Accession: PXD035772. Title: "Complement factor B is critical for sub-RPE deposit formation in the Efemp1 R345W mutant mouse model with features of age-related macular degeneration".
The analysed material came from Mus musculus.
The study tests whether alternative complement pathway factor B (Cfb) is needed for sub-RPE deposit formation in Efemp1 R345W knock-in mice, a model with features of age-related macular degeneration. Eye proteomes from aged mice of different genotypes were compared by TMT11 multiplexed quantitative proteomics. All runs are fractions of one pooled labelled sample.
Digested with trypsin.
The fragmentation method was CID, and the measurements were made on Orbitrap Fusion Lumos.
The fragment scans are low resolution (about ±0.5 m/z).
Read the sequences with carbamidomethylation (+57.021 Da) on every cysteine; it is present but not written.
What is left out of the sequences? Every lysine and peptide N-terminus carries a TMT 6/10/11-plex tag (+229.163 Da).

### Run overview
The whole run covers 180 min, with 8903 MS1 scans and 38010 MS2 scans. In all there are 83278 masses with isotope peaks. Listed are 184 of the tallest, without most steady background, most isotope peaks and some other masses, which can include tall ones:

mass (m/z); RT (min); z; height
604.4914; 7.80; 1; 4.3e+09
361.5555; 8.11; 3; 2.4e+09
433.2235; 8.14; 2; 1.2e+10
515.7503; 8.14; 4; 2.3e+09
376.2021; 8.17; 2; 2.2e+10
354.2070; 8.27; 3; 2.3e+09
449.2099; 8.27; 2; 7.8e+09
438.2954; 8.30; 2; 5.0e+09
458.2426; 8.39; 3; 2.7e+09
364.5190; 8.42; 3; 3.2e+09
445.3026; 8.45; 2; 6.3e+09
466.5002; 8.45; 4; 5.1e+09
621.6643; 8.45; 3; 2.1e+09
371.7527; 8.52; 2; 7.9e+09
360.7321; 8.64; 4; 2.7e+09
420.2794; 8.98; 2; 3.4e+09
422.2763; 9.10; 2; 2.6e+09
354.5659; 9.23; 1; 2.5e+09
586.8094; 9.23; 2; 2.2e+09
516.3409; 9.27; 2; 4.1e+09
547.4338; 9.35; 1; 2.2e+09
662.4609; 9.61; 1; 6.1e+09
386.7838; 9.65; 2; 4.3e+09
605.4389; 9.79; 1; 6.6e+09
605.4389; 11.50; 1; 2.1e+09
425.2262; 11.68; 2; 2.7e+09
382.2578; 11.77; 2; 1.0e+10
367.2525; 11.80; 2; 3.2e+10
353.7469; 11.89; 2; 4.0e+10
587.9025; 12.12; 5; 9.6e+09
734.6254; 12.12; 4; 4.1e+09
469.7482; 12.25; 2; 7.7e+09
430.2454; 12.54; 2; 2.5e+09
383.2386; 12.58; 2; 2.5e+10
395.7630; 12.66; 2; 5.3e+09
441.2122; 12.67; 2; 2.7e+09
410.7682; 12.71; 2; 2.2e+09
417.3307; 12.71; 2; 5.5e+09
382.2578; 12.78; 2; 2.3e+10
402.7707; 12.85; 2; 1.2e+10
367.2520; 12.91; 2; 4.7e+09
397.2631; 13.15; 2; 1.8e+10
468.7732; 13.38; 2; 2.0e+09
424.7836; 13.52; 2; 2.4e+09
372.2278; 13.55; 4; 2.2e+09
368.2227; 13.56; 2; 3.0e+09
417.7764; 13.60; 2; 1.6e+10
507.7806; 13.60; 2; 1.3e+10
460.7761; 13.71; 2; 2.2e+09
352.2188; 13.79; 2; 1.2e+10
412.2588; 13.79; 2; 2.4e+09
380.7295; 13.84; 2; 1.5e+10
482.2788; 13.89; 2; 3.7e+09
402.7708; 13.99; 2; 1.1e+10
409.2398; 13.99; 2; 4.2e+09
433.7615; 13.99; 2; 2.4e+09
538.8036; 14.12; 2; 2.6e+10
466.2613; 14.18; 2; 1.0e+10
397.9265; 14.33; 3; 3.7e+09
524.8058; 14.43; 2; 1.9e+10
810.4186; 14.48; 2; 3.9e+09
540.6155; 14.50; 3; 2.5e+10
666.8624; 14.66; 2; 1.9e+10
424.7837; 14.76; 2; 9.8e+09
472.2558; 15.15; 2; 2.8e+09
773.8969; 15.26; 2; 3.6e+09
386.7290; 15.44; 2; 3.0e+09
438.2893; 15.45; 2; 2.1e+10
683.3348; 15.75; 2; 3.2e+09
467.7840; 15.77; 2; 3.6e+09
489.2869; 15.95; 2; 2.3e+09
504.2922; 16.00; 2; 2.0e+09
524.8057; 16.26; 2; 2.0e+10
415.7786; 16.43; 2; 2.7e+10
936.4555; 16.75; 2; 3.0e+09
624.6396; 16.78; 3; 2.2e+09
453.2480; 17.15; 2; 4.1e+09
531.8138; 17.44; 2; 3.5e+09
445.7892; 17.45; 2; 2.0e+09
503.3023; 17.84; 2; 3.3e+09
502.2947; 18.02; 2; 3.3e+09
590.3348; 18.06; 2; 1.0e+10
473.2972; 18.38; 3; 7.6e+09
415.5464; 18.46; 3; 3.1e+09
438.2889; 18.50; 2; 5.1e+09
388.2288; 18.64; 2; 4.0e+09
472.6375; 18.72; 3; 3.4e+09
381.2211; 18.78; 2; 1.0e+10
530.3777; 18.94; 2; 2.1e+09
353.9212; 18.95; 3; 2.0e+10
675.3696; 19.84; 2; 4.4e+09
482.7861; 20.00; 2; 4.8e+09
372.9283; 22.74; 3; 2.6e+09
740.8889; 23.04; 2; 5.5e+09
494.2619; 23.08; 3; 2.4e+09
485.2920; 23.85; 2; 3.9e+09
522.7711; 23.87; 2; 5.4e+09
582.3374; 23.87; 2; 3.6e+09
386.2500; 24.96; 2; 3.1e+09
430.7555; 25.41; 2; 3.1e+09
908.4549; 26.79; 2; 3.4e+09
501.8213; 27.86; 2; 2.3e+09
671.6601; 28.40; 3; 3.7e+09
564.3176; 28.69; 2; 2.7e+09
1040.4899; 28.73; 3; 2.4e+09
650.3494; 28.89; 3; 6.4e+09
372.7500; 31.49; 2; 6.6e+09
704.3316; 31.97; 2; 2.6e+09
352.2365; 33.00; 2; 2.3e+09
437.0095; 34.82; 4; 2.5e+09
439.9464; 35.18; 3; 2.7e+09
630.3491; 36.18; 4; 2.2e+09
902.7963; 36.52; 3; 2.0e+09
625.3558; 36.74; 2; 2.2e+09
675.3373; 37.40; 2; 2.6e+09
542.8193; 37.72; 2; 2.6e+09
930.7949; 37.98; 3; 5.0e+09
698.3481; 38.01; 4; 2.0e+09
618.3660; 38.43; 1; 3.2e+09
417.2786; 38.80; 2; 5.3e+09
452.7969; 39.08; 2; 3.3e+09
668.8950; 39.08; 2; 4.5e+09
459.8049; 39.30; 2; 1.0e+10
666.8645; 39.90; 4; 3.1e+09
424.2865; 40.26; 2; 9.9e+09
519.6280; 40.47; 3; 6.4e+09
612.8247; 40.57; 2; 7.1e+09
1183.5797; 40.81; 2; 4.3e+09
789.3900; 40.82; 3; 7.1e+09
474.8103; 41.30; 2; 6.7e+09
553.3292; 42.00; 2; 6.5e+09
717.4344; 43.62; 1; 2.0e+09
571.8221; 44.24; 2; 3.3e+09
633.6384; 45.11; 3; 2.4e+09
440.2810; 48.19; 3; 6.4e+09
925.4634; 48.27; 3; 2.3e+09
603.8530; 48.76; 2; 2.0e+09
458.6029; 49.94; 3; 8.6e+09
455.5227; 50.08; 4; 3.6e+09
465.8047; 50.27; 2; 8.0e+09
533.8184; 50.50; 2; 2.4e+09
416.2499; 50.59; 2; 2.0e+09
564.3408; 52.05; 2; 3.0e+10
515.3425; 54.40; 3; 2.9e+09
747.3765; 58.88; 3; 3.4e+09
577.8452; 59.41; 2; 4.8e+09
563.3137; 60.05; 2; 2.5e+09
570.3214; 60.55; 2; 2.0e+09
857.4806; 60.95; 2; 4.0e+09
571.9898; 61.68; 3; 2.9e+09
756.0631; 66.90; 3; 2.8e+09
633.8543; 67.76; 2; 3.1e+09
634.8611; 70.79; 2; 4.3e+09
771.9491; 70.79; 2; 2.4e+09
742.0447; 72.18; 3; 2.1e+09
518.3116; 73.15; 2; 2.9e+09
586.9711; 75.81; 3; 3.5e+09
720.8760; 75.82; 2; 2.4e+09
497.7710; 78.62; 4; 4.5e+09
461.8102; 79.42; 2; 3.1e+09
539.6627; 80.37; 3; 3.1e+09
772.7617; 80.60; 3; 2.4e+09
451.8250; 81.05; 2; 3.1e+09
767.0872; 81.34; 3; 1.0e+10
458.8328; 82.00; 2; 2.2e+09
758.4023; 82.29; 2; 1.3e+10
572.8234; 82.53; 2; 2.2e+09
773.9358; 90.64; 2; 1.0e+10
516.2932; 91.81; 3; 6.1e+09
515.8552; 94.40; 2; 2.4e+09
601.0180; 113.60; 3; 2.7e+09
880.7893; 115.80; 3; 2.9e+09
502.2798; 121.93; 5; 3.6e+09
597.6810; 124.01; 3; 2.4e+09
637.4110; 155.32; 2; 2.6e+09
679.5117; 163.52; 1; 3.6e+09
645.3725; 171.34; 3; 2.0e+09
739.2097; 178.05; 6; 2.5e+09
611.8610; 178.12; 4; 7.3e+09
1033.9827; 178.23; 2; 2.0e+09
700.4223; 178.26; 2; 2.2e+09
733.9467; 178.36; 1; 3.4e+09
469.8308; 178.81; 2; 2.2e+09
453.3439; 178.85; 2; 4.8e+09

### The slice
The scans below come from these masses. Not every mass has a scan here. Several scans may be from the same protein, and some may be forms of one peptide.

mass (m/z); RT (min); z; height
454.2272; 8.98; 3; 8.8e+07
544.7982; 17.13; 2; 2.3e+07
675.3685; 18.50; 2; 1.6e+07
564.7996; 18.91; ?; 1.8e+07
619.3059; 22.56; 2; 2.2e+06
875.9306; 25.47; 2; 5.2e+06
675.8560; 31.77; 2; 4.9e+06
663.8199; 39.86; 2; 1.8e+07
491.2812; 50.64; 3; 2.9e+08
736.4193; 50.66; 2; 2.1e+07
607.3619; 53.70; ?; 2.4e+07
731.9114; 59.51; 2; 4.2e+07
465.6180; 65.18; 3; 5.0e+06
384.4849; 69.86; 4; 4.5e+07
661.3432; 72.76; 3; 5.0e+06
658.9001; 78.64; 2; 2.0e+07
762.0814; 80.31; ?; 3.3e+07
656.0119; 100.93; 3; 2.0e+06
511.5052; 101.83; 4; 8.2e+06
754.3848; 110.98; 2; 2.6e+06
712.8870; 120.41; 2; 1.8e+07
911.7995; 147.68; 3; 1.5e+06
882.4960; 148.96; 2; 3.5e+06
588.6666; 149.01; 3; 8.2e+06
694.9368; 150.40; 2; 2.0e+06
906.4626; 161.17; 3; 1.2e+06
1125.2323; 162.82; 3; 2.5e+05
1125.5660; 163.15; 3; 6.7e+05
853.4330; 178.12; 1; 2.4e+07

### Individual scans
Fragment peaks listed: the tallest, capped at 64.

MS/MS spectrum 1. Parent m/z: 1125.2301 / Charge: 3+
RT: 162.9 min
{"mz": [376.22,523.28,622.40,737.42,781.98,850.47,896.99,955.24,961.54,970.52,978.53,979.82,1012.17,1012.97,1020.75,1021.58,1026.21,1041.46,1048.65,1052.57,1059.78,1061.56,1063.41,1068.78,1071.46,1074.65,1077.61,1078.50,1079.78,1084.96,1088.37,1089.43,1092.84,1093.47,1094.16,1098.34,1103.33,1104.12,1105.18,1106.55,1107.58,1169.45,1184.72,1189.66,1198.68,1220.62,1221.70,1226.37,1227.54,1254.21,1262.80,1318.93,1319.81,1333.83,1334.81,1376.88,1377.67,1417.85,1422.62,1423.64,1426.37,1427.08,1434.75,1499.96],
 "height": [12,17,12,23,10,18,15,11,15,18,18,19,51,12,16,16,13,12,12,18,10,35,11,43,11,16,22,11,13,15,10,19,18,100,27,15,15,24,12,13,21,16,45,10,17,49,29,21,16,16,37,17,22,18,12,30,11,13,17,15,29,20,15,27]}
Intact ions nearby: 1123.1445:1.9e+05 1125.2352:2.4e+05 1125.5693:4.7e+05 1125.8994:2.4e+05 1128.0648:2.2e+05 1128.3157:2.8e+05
Interpreted peaks: y1 (376.22), y2 (523.28), y3 (622.40), y4 (737.42), y5 (850.47), y6 (978.53), y7 (1106.55), y8 (1220.62), y9 (1333.83), y10 (1434.75), y16^2+ (1026.21), y17^2+ (1074.65), y18^2+ (1103.33), b7 (1041.46), b8 (1169.45), b9 (1226.37), b11 (1422.62), b16^2+ (970.52), b18^2+ (1077.61), b20^2+ (1198.68), b21^2+ (1262.80), b22^2+ (1318.93), b23^2+ (1376.88), b24^2+ (1426.37), b25^2+ (1499.96), y18-H2O^2+ (1094.16), b13-H2O^2+ (781.98), b15-H2O^2+ (896.99), b17-H2O^2+ (1012.17), b20-H2O^2+ (1189.66), y6-NH3 or b16-H2O^2+ (961.54), y8 13C (1221.70), b9 13C (1227.54), y9 13C (1334.81), b11 13C (1423.64)
Rank 1: AEEHEESQGPVGTETETINQQLDVFK (very strong)
From: Dystonin (Dst, Q91ZU6)

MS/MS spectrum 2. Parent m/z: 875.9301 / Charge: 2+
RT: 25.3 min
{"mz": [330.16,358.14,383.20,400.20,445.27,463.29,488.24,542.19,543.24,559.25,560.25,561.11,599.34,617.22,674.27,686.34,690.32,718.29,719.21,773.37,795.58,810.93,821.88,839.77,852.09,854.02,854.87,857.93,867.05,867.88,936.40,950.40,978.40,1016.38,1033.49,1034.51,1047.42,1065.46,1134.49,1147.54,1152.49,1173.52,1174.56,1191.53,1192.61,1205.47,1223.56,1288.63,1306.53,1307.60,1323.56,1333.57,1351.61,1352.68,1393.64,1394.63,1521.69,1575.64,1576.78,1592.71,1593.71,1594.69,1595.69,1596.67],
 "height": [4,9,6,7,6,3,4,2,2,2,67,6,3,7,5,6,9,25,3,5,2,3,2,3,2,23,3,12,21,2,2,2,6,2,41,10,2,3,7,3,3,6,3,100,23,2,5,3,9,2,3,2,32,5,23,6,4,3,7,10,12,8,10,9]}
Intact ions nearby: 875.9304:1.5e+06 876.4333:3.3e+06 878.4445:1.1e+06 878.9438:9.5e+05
Interpreted peaks: y3 (400.20), y6 (686.34), y7 (773.37), y8 (936.40), y9 (1033.49), y11 (1191.53), y12 (1306.53), y13 (1393.64), b1 (358.14), b2 (445.27), b3 (560.25), b4 (617.22), b5 (718.29), b7 (978.40), b8 (1065.46), b9 (1152.49), b10 (1223.56), b11 (1351.61), b13 (1576.78), y3-NH3 (383.20), y9-NH3 (1016.38), y11-H2O (1173.52), y12-H2O (1288.63), b3-H2O (542.19), b8-H2O (1047.42), b10-H2O (1205.47), b11-H2O (1333.57), a1 (330.16), a5 (690.32), a7 (950.40), a11 (1323.56), parent-H2O^2+ (867.05), b3 13C (561.11), b5 13C (719.21), y9 13C (1034.51), y11 13C (1192.61), y12 13C (1307.60), b11 13C (1352.68), y13 13C (1394.63)
Rank 1: QSDGTPYSSAQPQR (very strong)
From: G protein-regulated inducer of neurite outgrowth 1 (Gprin1, Q3UNH4)

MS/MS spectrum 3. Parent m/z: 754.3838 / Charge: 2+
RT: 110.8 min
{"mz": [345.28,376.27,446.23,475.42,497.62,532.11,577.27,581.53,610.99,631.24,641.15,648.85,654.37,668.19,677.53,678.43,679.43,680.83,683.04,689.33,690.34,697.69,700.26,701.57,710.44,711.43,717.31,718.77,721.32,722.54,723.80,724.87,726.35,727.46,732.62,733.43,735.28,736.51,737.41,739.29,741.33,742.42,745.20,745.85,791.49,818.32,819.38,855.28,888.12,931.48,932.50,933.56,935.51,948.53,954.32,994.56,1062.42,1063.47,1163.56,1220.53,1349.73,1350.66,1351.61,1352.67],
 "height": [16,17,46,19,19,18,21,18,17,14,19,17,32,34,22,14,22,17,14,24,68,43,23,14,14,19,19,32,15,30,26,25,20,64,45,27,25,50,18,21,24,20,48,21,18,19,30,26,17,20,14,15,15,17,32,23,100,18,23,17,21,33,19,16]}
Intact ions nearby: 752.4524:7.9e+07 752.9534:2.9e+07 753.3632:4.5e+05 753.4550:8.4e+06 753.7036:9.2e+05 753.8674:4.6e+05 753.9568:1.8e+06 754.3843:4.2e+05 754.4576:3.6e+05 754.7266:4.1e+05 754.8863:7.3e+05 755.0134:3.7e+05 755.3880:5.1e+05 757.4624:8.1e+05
Interpreted peaks: y6 (689.33), y7 (818.32), y8 (931.48), y9 (1062.42), y10 (1163.56), b3 (577.27), b4 (690.34), b5 (819.38), b1 or y6^2+ (345.28), y4 or b2 (446.23), parent-H2O^2+ (745.20), y8 13C (932.50), y9 13C (1063.47)
Rank 1: DTMLEQDITGR (very strong)
From: Dystonin (Dst, Q91ZU6)

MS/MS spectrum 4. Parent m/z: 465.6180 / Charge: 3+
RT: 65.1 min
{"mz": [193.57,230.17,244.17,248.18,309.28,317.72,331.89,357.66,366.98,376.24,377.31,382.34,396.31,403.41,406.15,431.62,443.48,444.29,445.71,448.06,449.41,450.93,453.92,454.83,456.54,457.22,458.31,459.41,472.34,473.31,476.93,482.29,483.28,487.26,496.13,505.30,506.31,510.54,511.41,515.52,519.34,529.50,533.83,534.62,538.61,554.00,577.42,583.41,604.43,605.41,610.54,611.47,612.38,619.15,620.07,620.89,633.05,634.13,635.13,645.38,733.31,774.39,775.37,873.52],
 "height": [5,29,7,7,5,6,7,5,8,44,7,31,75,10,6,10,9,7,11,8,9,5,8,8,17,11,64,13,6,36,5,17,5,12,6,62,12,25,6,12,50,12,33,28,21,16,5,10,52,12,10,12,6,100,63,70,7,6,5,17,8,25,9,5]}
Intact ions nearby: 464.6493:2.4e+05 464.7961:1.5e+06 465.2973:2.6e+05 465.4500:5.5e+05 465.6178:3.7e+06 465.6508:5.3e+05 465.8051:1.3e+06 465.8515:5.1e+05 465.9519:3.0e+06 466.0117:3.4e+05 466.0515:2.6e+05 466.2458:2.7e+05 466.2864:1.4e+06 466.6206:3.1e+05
Interpreted peaks: y1 (376.24), y2 (505.30), y3 (604.43), y4 (733.31), b3^2+ (331.89), b4^2+ (396.31), b5^2+ (445.71), b6^2+ (510.54), y2-H2O (487.26), b2-NH3 (482.29), b3-NH3 (645.38), b5-NH3 (873.52), y1 13C (377.31), b2-NH3 13C (483.28), y2 13C (506.31), y3 13C (605.41)
Rank 1: RIYEVEK (very strong)
From: Large ribosomal subunit protein uL1m (Mrpl1, Q99N96)

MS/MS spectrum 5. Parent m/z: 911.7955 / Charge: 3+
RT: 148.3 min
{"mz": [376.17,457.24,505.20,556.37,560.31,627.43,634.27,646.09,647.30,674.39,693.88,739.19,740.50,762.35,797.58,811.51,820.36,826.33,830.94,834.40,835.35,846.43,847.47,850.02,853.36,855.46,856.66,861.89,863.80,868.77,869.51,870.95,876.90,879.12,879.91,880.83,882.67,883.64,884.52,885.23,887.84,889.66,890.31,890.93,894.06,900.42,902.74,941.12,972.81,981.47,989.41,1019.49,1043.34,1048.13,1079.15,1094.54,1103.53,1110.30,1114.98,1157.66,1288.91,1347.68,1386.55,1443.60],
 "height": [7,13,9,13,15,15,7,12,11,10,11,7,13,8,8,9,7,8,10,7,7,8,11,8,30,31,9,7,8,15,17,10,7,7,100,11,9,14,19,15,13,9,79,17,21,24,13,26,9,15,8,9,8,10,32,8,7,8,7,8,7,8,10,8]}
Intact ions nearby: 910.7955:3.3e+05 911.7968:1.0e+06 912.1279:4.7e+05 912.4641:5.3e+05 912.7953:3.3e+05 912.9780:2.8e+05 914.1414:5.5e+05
Interpreted peaks: y1 (376.17), y2 (505.20), y3 (634.27), y5 (834.40), y6 (981.47), y7 (1094.54), y9^2+ (646.09), y10 (1347.68), y10^2+ (674.39), y16^2+ (941.12), b5 (853.36), b11 (1386.55), b11^2+ (693.88), b12 (1443.60), b14^2+ (820.36), b15^2+ (876.90), b19^2+ (1114.98), y15-H2O^2+ (883.64), b14-H2O^2+ (811.51), a7 (1019.49)
Rank 1: QM[Dioxidation]NMSPPPGNAGPVIM[Oxidation]SLEEK (very weak); else QMNM[Dioxidation]SPPPGNAGPVIM[Oxidation]SLEEK (very weak)
The doubt is over which residue is modified.
From: Polyadenylate-binding protein 2 (Pabpn1, Q8CCS6), if the peptide is right

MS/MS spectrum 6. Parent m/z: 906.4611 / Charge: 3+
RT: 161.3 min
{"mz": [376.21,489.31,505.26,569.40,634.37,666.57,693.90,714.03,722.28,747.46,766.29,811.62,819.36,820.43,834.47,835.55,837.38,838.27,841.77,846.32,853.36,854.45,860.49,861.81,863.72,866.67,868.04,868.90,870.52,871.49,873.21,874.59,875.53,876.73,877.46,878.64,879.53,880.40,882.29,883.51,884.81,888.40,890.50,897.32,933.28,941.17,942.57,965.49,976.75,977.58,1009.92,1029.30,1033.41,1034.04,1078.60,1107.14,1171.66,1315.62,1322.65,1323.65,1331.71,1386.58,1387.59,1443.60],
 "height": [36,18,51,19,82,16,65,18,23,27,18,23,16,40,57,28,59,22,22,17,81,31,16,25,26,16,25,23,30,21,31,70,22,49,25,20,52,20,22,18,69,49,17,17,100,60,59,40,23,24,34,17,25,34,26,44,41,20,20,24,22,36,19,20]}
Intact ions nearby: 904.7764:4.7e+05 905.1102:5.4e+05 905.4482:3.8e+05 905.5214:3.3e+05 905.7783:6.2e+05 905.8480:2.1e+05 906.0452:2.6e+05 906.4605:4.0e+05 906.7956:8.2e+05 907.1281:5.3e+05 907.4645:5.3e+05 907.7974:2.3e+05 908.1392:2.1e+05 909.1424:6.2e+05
Interpreted peaks: y1 (376.21), y3 (634.37), y4 (747.46), y5 (834.47), y6 (965.49), y7 (1078.60), y10 (1331.71), y10^2+ (666.57), y15^2+ (884.81), y16^2+ (933.28), y17^2+ (976.75), b4 (766.29), b5 (853.36), b10 (1315.62), b11 (1386.58), b11^2+ (693.90), b12 (1443.60), b12^2+ (722.28), b14^2+ (820.43), b15^2+ (876.73), b16^2+ (942.57), b20^2+ (1171.66), b15-H2O^2+ (868.04), y2 or b2 (505.26), b19^2+ or y19^2+ (1107.14), y5 13C (835.55), b5 13C (854.45), b11 13C (1387.59)
Rank 1: QM[Oxidation]NM[Oxidation]SPPPGNAGPVIMSLEEK (strong)
From: Polyadenylate-binding protein 2 (Pabpn1, Q8CCS6)

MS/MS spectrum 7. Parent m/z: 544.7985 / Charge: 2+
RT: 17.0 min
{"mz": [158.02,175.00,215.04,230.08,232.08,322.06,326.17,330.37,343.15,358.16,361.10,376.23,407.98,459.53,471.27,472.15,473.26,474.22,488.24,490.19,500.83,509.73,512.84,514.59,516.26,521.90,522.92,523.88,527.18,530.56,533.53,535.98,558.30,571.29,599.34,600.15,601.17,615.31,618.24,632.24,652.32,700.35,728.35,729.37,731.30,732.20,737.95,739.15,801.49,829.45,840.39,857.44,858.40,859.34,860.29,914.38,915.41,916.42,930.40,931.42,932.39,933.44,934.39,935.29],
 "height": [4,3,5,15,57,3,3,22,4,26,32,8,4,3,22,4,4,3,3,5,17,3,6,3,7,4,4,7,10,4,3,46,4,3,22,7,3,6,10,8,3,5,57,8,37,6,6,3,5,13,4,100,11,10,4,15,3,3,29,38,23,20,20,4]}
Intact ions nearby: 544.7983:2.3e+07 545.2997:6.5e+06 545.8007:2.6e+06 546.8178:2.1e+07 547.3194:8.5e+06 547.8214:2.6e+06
Interpreted peaks: y1 (175.00), y2 (232.08), y3 (361.10), y4 (490.19), y5 (618.24), y6 (731.30), b1 (358.16), b2 (471.27), b3 (599.34), b4 (728.35), b5 (857.44), b6 (914.38), y1-NH3 (158.02), y2-NH3 (215.04), y3-H2O (343.15), b5-NH3 (840.39), a3 (571.29), a4 (700.35), a5 (829.45), parent-H2O^2+ (535.98), b4 13C (729.37), y6 13C (732.20), b5 13C (858.40), b6 13C (915.41)
Rank 1: QLQEEGR (very strong)
From: Envoplakin (Evpl, Q9D952)

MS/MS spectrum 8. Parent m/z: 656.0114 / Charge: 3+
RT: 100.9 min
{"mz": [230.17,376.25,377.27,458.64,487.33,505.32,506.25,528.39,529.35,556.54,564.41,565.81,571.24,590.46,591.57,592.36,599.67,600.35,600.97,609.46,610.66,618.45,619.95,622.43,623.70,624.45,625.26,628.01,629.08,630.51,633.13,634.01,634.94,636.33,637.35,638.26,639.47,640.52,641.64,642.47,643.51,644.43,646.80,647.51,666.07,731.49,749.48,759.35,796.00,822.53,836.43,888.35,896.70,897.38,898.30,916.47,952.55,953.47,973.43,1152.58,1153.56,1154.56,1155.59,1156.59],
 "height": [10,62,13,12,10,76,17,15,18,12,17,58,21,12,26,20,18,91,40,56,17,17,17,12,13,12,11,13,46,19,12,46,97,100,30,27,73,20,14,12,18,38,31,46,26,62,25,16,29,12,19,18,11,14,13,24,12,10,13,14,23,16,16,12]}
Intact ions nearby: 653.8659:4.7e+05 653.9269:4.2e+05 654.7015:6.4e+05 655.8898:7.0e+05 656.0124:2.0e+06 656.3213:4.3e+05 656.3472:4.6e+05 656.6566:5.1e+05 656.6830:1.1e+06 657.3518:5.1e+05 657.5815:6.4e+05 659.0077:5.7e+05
Interpreted peaks: y1 (376.25), y2 (505.32), y3 (636.33), y4 (749.48), y5 (836.43), b3 (529.35), b4 (630.51), b5 (759.35), b6 (888.35), b8^2+ (565.81), b9^2+ (609.46), b10^2+ (666.07), b11^2+ (731.49), y2-H2O (487.33), b9-H2O^2+ (600.35), y1 13C (377.27), y2 13C (506.25), y3 13C (637.35)
Rank 1: EAVTEENQSLMEK (very strong)
From: Dystonin (Dst, Q91ZU6)

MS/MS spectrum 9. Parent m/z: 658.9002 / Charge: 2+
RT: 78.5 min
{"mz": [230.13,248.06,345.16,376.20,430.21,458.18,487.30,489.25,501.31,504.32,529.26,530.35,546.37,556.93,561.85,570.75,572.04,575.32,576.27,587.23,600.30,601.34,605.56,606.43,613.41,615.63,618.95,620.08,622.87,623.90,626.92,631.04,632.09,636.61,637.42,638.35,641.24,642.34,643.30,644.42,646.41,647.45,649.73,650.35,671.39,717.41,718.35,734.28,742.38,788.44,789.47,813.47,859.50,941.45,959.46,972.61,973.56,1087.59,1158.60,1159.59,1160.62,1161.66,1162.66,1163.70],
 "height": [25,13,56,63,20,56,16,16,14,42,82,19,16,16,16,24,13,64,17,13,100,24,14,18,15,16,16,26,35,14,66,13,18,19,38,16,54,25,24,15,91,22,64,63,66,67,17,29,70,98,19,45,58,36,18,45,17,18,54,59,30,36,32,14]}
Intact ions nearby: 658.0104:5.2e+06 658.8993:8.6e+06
Interpreted peaks: y1 (376.20), y2 (504.32), y3 (575.32), y4 (646.41), y5 (717.41), y6 (788.44), y7 (859.50), y8 (972.61), b1 (345.16), b2 (458.18), b3 (529.26), b4 (600.30), b5 (671.39), b6 (742.38), b7 (813.47), b8 (941.45), a2 (430.21), a3 (501.31), y2-NH3 or y8^2+ (487.30), parent-H2O^2+ (649.73), b3 13C (530.35), y3 13C (576.27), b4 13C (601.34), y4 13C (647.45), y5 13C (718.35), y6 13C (789.47), y8 13C (973.56)
Rank 1: DLAAAAAQK (very strong)
From: G protein-regulated inducer of neurite outgrowth 1 (Gprin1, Q3UNH4)

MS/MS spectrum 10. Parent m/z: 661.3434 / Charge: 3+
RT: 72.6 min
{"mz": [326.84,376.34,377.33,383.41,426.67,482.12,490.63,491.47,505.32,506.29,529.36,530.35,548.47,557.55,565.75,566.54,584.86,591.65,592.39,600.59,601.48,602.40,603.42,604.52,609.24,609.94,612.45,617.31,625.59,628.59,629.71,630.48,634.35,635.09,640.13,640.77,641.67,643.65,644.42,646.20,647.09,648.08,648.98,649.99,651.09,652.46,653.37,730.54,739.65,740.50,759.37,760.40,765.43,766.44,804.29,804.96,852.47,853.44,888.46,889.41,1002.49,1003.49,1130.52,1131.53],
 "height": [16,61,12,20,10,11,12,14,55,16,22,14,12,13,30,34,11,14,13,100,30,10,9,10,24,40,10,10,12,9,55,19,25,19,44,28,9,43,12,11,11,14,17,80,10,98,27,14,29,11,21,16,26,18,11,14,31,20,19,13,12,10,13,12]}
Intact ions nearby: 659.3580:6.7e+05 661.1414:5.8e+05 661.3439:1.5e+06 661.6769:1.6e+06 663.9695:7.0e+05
Relative to scan 8, the neutral mass is about 16.00 Da heavier. Shared peaks include scan 8's b3, b5, b6, b8^2+, b9^2+, y1 and y2. Shifted by that mass, divided by the ion's charge: that scan's b11^2+ to 739.65, y3 to 652.46, y4 to 765.43, y5 to 852.47.
Interpreted peaks: y1 (376.34), y2 (505.32), y3 (652.46), y3^2+ (326.84), y4 (765.43), y4^2+ (383.41), y5 (852.47), b3 (529.36), b5 (759.37), b6 (888.46), b7 (1002.49), b8 (1130.52), b8^2+ (565.75), b9^2+ (609.24), b11^2+ (739.65), y3-H2O (634.35), b9-H2O^2+ (600.59), b11-H2O^2+ (730.54), y8^2+ or b4-H2O (612.45), y1 13C (377.33), y2 13C (506.29), y3 13C (653.37), y5 13C (853.44), b6 13C (889.41)
Rank 1: EAVTEENQSLM[Oxidation]EK (very strong)
From: Dystonin (Dst, Q91ZU6)

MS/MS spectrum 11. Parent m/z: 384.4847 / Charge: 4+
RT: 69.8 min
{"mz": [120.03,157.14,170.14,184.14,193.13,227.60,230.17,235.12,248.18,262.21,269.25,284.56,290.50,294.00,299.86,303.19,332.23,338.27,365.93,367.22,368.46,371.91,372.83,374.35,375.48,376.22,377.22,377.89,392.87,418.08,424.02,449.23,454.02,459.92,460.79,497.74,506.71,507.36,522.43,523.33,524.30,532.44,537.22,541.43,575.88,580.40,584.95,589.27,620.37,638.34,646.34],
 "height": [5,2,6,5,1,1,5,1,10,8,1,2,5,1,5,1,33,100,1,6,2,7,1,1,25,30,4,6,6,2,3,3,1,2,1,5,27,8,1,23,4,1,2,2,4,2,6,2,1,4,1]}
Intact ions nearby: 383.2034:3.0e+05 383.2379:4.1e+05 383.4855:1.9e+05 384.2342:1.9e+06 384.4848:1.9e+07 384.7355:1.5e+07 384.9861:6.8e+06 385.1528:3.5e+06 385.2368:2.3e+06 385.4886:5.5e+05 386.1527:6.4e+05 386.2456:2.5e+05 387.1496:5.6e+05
Interpreted peaks: y1 (376.22), y5^2+ (497.74), y5^3+ (332.23), y7^2+ (584.95), b1 (367.22), b7^2+ (580.40), b3-H2O (523.33), y1 13C (377.22), b3-H2O 13C (524.30)
Rank 1: HSSSSSKK (weak)
From: Ankyrin repeat domain-containing protein 11 (Ankrd11, E9Q4F7), if the peptide is right

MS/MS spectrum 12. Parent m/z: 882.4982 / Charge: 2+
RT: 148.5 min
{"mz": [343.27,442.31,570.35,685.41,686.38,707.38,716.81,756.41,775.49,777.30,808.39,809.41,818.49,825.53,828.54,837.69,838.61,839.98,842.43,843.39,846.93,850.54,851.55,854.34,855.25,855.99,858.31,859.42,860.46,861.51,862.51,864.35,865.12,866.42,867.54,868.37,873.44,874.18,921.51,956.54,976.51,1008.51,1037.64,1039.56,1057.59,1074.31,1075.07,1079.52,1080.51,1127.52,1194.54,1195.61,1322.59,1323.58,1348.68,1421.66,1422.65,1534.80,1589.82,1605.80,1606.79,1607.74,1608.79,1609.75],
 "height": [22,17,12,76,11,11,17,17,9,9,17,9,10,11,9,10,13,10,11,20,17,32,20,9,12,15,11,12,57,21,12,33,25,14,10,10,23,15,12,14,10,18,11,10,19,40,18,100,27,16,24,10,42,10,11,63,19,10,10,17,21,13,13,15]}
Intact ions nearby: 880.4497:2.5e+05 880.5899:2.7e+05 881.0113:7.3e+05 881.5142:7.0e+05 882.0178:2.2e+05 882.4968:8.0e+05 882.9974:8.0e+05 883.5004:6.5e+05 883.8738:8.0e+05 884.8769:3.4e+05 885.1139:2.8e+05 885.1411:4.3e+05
Interpreted peaks: y5 (707.38), y6 (808.39), y7 (921.51), y8 (1008.51), y9 (1079.52), y10 (1194.54), y11 (1322.59), y12 (1421.66), b1 (343.27), b2 (442.31), b3 (570.35), b4 (685.41), b5 (756.41), b6 (843.39), b7 (956.54), b8 (1057.59), b10 (1348.68), b12 (1589.82), b8-H2O (1039.56), parent-H2O^2+ (873.44), b4 13C (686.38), y6 13C (809.41), y9 13C (1080.51), y10 13C (1195.61), y11 13C (1323.58), y12 13C (1422.65)
Rank 1: IVQDASLTYQQLR (very strong)
From: Envoplakin (Evpl, Q9D952)

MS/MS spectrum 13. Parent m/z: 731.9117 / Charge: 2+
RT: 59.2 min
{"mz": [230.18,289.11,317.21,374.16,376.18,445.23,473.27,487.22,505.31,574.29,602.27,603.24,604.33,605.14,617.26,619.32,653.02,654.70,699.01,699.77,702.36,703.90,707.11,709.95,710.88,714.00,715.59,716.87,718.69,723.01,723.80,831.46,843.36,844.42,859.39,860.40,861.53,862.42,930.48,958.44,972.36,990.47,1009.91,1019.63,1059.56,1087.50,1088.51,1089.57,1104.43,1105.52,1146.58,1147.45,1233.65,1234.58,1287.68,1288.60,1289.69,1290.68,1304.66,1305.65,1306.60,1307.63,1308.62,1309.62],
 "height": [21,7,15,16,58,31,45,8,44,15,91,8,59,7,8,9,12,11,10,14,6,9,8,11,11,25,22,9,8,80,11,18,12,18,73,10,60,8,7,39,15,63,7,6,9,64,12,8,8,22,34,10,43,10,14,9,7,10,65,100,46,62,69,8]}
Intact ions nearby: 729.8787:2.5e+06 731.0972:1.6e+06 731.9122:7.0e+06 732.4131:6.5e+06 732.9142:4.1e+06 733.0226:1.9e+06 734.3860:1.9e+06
Interpreted peaks: y1 (376.18), y2 (505.31), y3 (604.33), y5 (861.53), y6 (990.47), y8 (1146.58), b1 (317.21), b2 (374.16), b3 (473.27), b4 (602.27), b6 (859.39), b7 (958.44), b8 (1087.50), y2-H2O (487.22), y5-H2O (843.36), y5-NH3 (844.42), a1 (289.11), a3 (445.23), a5 (702.36), a7 (930.48), a8 (1059.56), a4 or y8^2+ (574.29), parent-H2O^2+ (723.01), b4 13C (603.24), y3 13C (605.14), b6 13C (860.40), y5 13C (862.42), b8 13C (1088.51), y8 13C (1147.45)
Rank 1: SGVEQEVEK (very strong)
From: Envoplakin (Evpl, Q9D952)

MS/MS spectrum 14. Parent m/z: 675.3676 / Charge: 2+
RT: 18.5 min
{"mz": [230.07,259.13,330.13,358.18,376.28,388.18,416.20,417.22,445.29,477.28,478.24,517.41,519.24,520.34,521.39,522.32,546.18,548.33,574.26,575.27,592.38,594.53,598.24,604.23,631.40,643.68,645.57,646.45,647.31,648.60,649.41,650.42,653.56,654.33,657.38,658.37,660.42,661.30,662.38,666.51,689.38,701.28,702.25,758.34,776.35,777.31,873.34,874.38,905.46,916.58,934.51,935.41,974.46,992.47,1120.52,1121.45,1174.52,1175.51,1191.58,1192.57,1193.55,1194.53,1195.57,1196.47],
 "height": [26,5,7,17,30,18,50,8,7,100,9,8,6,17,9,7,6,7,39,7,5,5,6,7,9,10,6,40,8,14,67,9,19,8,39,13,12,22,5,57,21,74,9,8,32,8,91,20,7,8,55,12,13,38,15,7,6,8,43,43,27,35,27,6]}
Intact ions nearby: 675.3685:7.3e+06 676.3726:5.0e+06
Interpreted peaks: y1 (376.28), y2 (477.28), y3 (592.38), y4 (689.38), y5 (776.35), y6 (905.46), y7 (992.47), b1 (358.18), b2 (445.29), b3 (574.26), b4 (661.30), b6 (873.34), b7 (974.46), a1 (330.13), a3 (546.18), parent-H2O^2+ (666.51), y2 13C (478.24), b4 13C (662.38), y5 13C (777.31), b6 13C (874.38)
Rank 1: QSESPDTK (very strong)
From: Rho GTPase-activating protein 21 (Arhgap21, Q6DFV3)

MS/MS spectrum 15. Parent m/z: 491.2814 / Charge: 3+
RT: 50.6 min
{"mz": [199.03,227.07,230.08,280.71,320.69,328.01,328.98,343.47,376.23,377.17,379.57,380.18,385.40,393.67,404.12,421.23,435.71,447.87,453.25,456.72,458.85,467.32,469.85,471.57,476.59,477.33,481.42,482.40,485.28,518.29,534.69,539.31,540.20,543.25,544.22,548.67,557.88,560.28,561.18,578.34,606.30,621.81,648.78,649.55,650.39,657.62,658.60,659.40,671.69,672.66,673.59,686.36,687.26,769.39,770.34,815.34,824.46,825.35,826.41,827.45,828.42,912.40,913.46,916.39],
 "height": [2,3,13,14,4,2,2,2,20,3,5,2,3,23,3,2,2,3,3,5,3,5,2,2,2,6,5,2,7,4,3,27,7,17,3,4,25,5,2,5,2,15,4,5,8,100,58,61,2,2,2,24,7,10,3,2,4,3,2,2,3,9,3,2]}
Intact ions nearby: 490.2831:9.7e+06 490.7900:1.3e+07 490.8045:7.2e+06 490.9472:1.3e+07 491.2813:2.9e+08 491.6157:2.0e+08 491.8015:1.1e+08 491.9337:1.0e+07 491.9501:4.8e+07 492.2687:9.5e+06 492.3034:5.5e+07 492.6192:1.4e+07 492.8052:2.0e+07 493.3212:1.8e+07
Interpreted peaks: y1 (376.23), y2 (539.31), y3 (686.36), y5 (912.40), y5^2+ (456.72), y6^2+ (534.69), y7^2+ (578.34), b2 (404.12), b3 (560.28), b3^2+ (280.71), b5^2+ (393.67), b6^2+ (467.32), b3-NH3 (543.25), b5-NH3 (769.39), y1 13C (377.17), y2 13C (540.20), b3-NH3 13C (544.22), b3 13C (561.18), y3 13C (687.26), b5-NH3 13C (770.34), y5 13C (913.46)
Rank 1: SSRPEFYK (very strong)
From: Plasminogen (Plg, P20918)

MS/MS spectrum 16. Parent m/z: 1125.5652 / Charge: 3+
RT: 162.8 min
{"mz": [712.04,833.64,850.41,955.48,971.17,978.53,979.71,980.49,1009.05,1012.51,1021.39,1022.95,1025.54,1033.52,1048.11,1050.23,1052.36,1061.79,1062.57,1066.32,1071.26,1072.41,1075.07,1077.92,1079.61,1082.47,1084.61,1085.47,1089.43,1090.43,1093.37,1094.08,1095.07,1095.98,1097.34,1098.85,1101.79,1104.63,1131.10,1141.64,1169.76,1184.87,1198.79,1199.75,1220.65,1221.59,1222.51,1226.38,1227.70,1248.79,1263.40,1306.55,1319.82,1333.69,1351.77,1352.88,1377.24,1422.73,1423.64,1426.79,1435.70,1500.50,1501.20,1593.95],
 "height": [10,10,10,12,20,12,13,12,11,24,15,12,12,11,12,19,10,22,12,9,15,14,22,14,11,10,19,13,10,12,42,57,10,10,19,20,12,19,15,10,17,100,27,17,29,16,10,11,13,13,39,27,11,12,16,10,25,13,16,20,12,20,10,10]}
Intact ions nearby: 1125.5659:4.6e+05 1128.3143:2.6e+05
Interpreted peaks: y5 (850.41), y6 (978.53), y8 (1220.65), y9 (1333.69), b9 (1227.70), b11 (1423.64), b16^2+ (971.17), b17^2+ (1021.39), b18^2+ (1077.92), b21^2+ (1263.40), b22^2+ (1319.82), b23^2+ (1377.24), b24^2+ (1426.79), b25^2+ (1500.50), y18-H2O^2+ (1094.08), b10-H2O (1306.55), y8 13C (1221.59)
Rank 1: AEEHEESQ[Deamidated]GPVGTETETINQQLDVFK (very weak); else AEEHEESQGPVGTETETINQQLDVFK as its M+1 isotope (very weak)
The 1 Da shift has two readings: isotope or deamidation.
From: Dystonin (Dst, Q91ZU6), if the peptide is right

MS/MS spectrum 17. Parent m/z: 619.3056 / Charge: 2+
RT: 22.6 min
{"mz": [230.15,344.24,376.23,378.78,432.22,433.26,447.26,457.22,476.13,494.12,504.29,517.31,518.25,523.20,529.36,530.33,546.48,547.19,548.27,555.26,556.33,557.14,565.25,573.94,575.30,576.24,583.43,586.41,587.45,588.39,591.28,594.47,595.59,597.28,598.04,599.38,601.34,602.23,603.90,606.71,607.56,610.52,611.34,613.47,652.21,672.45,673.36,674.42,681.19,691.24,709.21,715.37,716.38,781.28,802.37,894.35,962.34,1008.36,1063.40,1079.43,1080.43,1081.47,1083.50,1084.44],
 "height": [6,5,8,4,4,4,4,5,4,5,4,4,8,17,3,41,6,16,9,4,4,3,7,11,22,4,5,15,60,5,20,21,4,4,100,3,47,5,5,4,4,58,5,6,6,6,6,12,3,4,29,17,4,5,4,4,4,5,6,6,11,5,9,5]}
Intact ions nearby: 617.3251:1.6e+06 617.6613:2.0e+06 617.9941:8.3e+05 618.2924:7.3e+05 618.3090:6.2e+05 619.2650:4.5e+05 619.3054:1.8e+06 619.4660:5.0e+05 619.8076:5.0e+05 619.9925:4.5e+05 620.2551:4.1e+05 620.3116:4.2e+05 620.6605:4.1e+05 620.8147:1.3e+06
Interpreted peaks: y5 (523.20), y6 (652.21), y7 (781.28), y8 (894.35), b1 (344.24), b2 (457.22), b3 (586.41), b4 (715.37), b8 (1063.40), parent-H2O^2+ (610.52), b4 13C (716.38)
Rank 1: NLEEGGSM[Oxidation]R (strong)
From: Tensin-1 (Tns1, E9Q0S6)

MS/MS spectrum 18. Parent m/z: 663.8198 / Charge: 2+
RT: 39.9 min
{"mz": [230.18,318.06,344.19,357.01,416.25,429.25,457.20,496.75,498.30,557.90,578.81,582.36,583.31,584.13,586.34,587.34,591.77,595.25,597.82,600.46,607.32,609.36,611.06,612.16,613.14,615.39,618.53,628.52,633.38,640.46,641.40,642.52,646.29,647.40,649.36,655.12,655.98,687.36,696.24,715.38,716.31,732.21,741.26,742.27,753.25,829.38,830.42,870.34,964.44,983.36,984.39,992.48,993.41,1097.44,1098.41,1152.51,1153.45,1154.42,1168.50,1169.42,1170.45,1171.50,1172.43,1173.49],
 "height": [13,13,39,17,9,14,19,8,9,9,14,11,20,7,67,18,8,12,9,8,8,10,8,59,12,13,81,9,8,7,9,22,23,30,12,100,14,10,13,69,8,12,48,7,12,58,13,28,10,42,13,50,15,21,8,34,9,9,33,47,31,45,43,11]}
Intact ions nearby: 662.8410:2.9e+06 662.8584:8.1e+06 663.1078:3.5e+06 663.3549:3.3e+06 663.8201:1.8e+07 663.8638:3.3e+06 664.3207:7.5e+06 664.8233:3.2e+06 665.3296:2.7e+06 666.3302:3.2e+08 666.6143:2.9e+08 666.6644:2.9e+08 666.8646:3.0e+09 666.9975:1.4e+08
Interpreted peaks: y3 (498.30), y4 (612.16), y5 (741.26), y6 (870.34), y7 (983.36), b1 (344.19), b2 (457.20), b3 (586.34), b4 (715.38), b5 (829.38), b6 (992.48), b7 (1152.51), y2-NH3 (318.06), y4-NH3 (595.25), a2 (429.25), a4 (687.36), a6 (964.44), parent-H2O^2+ (655.12), b3 13C (587.34), y4 13C (613.14), b4 13C (716.31), y5 13C (742.27), b5 13C (830.42), y7 13C (984.39), b6 13C (993.41), b7 13C (1153.45)
Rank 1: NLEENYCR (strong)
From: Plasminogen (Plg, P20918)

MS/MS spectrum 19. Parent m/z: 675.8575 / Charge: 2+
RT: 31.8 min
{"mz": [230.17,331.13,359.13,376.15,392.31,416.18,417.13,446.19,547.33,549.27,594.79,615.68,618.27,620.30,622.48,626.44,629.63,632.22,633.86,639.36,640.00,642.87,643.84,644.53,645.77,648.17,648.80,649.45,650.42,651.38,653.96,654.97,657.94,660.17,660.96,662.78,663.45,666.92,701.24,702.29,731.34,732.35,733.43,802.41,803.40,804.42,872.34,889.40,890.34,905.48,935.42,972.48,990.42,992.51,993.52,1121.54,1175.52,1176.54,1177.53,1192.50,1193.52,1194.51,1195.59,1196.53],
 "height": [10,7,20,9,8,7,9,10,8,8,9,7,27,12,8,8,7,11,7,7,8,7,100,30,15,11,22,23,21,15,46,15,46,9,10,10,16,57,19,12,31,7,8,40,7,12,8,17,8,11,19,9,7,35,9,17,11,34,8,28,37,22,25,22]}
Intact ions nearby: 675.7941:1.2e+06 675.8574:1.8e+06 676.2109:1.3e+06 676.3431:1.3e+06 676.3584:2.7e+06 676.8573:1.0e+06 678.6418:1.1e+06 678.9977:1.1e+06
Interpreted peaks: y5 (549.27), y6 (620.30), y7 (733.43), y8 (804.42), y9 (905.48), y10 (992.51), b1 (359.13), b2 (446.19), b3 (547.33), b4 (618.27), b5 (731.34), b6 (802.41), b7 (889.40), b8 (990.42), b10 (1176.54), b8-H2O (972.48), a1 (331.13), parent-H2O^2+ (666.92), b5 13C (732.35), b6 13C (803.40), b7 13C (890.34), y10 13C (993.52), b10 13C (1177.53)
Rank 1: ESTALASTGER (very strong)
From: PHD finger protein 3 (Phf3, B2RQG2)

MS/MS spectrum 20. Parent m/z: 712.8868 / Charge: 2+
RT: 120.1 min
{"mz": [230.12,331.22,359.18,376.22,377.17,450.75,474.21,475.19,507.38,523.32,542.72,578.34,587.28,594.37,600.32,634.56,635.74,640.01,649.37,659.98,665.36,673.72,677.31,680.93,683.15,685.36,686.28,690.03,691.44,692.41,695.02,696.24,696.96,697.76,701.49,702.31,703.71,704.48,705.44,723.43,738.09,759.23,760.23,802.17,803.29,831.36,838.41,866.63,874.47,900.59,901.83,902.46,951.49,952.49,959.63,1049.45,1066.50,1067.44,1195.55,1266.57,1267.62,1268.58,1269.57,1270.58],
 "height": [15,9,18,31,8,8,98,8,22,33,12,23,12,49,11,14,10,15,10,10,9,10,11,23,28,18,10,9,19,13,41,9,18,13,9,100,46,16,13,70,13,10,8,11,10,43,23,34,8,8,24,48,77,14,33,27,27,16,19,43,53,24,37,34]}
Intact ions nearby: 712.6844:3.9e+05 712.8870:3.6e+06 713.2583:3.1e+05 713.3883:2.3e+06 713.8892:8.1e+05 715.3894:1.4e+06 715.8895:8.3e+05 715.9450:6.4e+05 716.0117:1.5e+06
Interpreted peaks: y1 (376.22), y2 (523.32), y3 (594.37), y4 (723.43), y5 (838.41), y6 (951.49), y7 (1066.50), b1 (359.18), b2 (474.21), b3 (587.28), b4 (702.31), b5 (831.36), b6 (902.46), b7 (1049.45), a1 (331.22), parent-H2O^2+ (703.71), y1 13C (377.17), b2 13C (475.19), y6 13C (952.49), y7 13C (1067.44)
Rank 1: EDLDEAFK (very strong)
From: Tensin-1 (Tns1, E9Q0S6)

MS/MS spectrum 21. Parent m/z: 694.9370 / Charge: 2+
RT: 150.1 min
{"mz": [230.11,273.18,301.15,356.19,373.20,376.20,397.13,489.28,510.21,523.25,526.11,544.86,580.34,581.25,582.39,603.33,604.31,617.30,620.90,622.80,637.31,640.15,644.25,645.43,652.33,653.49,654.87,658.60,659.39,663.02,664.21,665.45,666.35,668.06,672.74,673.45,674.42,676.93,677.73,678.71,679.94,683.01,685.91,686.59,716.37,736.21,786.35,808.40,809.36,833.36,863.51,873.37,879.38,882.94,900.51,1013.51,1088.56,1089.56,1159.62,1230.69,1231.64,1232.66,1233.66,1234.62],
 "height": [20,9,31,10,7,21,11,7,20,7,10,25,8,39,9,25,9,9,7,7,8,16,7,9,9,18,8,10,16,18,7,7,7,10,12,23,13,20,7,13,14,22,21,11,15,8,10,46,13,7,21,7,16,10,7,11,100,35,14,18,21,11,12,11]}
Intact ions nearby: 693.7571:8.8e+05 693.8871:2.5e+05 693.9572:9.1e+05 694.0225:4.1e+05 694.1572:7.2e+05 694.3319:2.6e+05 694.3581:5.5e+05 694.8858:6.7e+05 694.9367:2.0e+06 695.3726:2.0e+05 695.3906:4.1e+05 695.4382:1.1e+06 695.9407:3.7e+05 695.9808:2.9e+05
Interpreted peaks: y1 (376.20), y2 (489.28), y3 (603.33), y4 (716.37), y5 (863.51), y7 (1088.56), y7^2+ (544.86), b1 (301.15), b3 (526.11), b4 (673.45), b5 (786.35), b6 (900.51), b7 (1013.51), a1 (273.18), parent-H2O^2+ (685.91), y3 13C (604.31), b4 13C (674.42), y7 13C (1089.56)
Rank 1: APQFINLK (very strong)
From: PHD finger protein 3 (Phf3, B2RQG2)

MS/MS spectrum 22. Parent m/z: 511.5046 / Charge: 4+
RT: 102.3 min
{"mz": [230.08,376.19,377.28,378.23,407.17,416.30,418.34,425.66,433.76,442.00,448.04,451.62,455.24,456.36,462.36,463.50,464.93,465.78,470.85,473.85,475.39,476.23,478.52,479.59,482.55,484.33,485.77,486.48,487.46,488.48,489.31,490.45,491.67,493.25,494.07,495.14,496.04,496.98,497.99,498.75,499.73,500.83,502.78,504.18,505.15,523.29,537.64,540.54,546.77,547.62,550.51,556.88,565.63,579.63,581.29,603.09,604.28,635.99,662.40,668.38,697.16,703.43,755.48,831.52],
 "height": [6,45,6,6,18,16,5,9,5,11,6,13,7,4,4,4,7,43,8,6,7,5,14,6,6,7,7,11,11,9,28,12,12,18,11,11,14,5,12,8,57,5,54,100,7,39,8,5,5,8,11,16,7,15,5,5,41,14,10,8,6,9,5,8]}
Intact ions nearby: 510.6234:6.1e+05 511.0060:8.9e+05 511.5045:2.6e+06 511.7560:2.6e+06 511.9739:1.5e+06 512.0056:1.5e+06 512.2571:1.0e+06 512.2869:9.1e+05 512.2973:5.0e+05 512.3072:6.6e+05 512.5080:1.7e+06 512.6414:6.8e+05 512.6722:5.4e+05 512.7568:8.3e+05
Interpreted peaks: -
Rank 1: no reliable match

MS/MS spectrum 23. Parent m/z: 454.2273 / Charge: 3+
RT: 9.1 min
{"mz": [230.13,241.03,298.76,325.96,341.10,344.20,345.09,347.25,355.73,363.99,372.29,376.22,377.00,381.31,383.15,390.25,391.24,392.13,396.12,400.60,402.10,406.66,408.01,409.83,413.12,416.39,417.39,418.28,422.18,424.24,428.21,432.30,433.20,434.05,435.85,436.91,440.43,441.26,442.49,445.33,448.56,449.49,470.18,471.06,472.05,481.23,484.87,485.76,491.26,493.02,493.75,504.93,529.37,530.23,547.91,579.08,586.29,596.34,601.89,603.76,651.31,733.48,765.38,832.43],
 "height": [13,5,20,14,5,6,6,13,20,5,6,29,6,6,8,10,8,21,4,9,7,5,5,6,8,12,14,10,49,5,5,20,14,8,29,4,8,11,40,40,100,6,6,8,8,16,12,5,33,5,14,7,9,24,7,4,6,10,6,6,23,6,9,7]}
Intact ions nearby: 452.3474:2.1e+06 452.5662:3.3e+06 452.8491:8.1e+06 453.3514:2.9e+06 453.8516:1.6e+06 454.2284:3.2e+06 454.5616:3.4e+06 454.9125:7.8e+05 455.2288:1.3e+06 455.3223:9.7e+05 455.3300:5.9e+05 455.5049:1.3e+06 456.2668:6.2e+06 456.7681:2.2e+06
Interpreted peaks: y1 (376.22), y2 (491.26), y3 (651.31), y4 (765.38), y4^2+ (383.15), b1 (344.20), b2 (481.23), b3 (596.34), b3^2+ (298.76), b4^2+ (355.73), b5^2+ (435.85), parent-H2O^3+ (448.56)
Rank 1: NHDNCDK (very strong)
From: Syntaxin-binding protein 3 (Stxbp3, Q60770)

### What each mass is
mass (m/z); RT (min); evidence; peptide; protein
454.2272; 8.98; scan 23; NHDNCDK; Stxbp3
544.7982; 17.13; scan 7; QLQEEGR; Evpl
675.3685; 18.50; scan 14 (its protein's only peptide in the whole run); QSESPDTK; Arhgap21 (rests on one peptide)
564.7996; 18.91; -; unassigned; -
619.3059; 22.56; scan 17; NLEEGGSM[Oxidation]R; Tns1
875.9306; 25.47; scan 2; QSDGTPYSSAQPQR; Gprin1
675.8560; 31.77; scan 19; ESTALASTGER; Phf3
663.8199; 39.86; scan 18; NLEENYCR; Plg
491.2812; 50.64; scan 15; SSRPEFYK; Plg
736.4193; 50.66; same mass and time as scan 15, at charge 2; SSRPEFYK; Plg
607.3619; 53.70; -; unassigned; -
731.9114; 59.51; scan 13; SGVEQEVEK; Evpl
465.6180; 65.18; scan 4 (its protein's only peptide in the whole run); RIYEVEK; Mrpl1 (rests on one peptide)
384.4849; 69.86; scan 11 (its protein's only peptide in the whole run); HSSSSSKK (uncertain); Ankrd11, if the peptide is right (rests on one peptide)
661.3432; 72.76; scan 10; EAVTEENQSLM[Oxidation]EK; Dst
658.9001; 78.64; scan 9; DLAAAAAQK; Gprin1
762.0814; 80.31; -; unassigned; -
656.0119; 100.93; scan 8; EAVTEENQSLMEK; Dst
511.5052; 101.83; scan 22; unassigned; -
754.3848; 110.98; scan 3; DTMLEQDITGR; Dst
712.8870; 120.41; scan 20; EDLDEAFK; Tns1
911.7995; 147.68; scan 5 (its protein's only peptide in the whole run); QM[Dioxidation]NMSPPPGNAGPVIM[Oxidation]SLEEK (only a guess); Pabpn1, if the peptide is right (rests on one peptide)
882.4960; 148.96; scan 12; IVQDASLTYQQLR; Evpl
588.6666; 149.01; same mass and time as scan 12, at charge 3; IVQDASLTYQQLR; Evpl
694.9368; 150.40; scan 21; APQFINLK; Phf3
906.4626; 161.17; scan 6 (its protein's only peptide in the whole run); QM[Oxidation]NM[Oxidation]SPPPGNAGPVIMSLEEK; Pabpn1 (rests on one peptide)
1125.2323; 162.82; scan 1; AEEHEESQGPVGTETETINQQLDVFK; Dst
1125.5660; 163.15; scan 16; AEEHEESQ[Deamidated]GPVGTETETINQQLDVFK (only a guess); Dst, if the peptide is right
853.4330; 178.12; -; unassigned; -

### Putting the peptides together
- Scans 1, 3, 8 and 10: 3 peptides of Dystonin (Dst, Q91ZU6). These scans cover residues 4131-4141, 4961-4973 and 5231-5256 of its 7393 residues. Scan 16 may belong here too.
- Scans 2 and 9: 2 peptides of G protein-regulated inducer of neurite outgrowth 1 (Gprin1, Q3UNH4). These scans cover residues 648-661 and 682-690 of its 932 residues.
- Scans 7, 12 and 13: 3 peptides of Envoplakin (Evpl, Q9D952). These scans cover residues 744-756, 1226-1234 and 1613-1619 of its 2035 residues.
- Scans 15 and 18: 2 peptides of Plasminogen (Plg, P20918). These scans cover residues 318-325 and 629-636 of its 812 residues.
- Scans 17 and 20: 2 peptides of Tensin-1 (Tns1, E9Q0S6). These scans cover residues 144-152 and 454-461 of its 1888 residues.
- Scans 19 and 21: 2 peptides of PHD finger protein 3 (Phf3, B2RQG2). These scans cover residues 858-868 and 1627-1634 of its 2025 residues.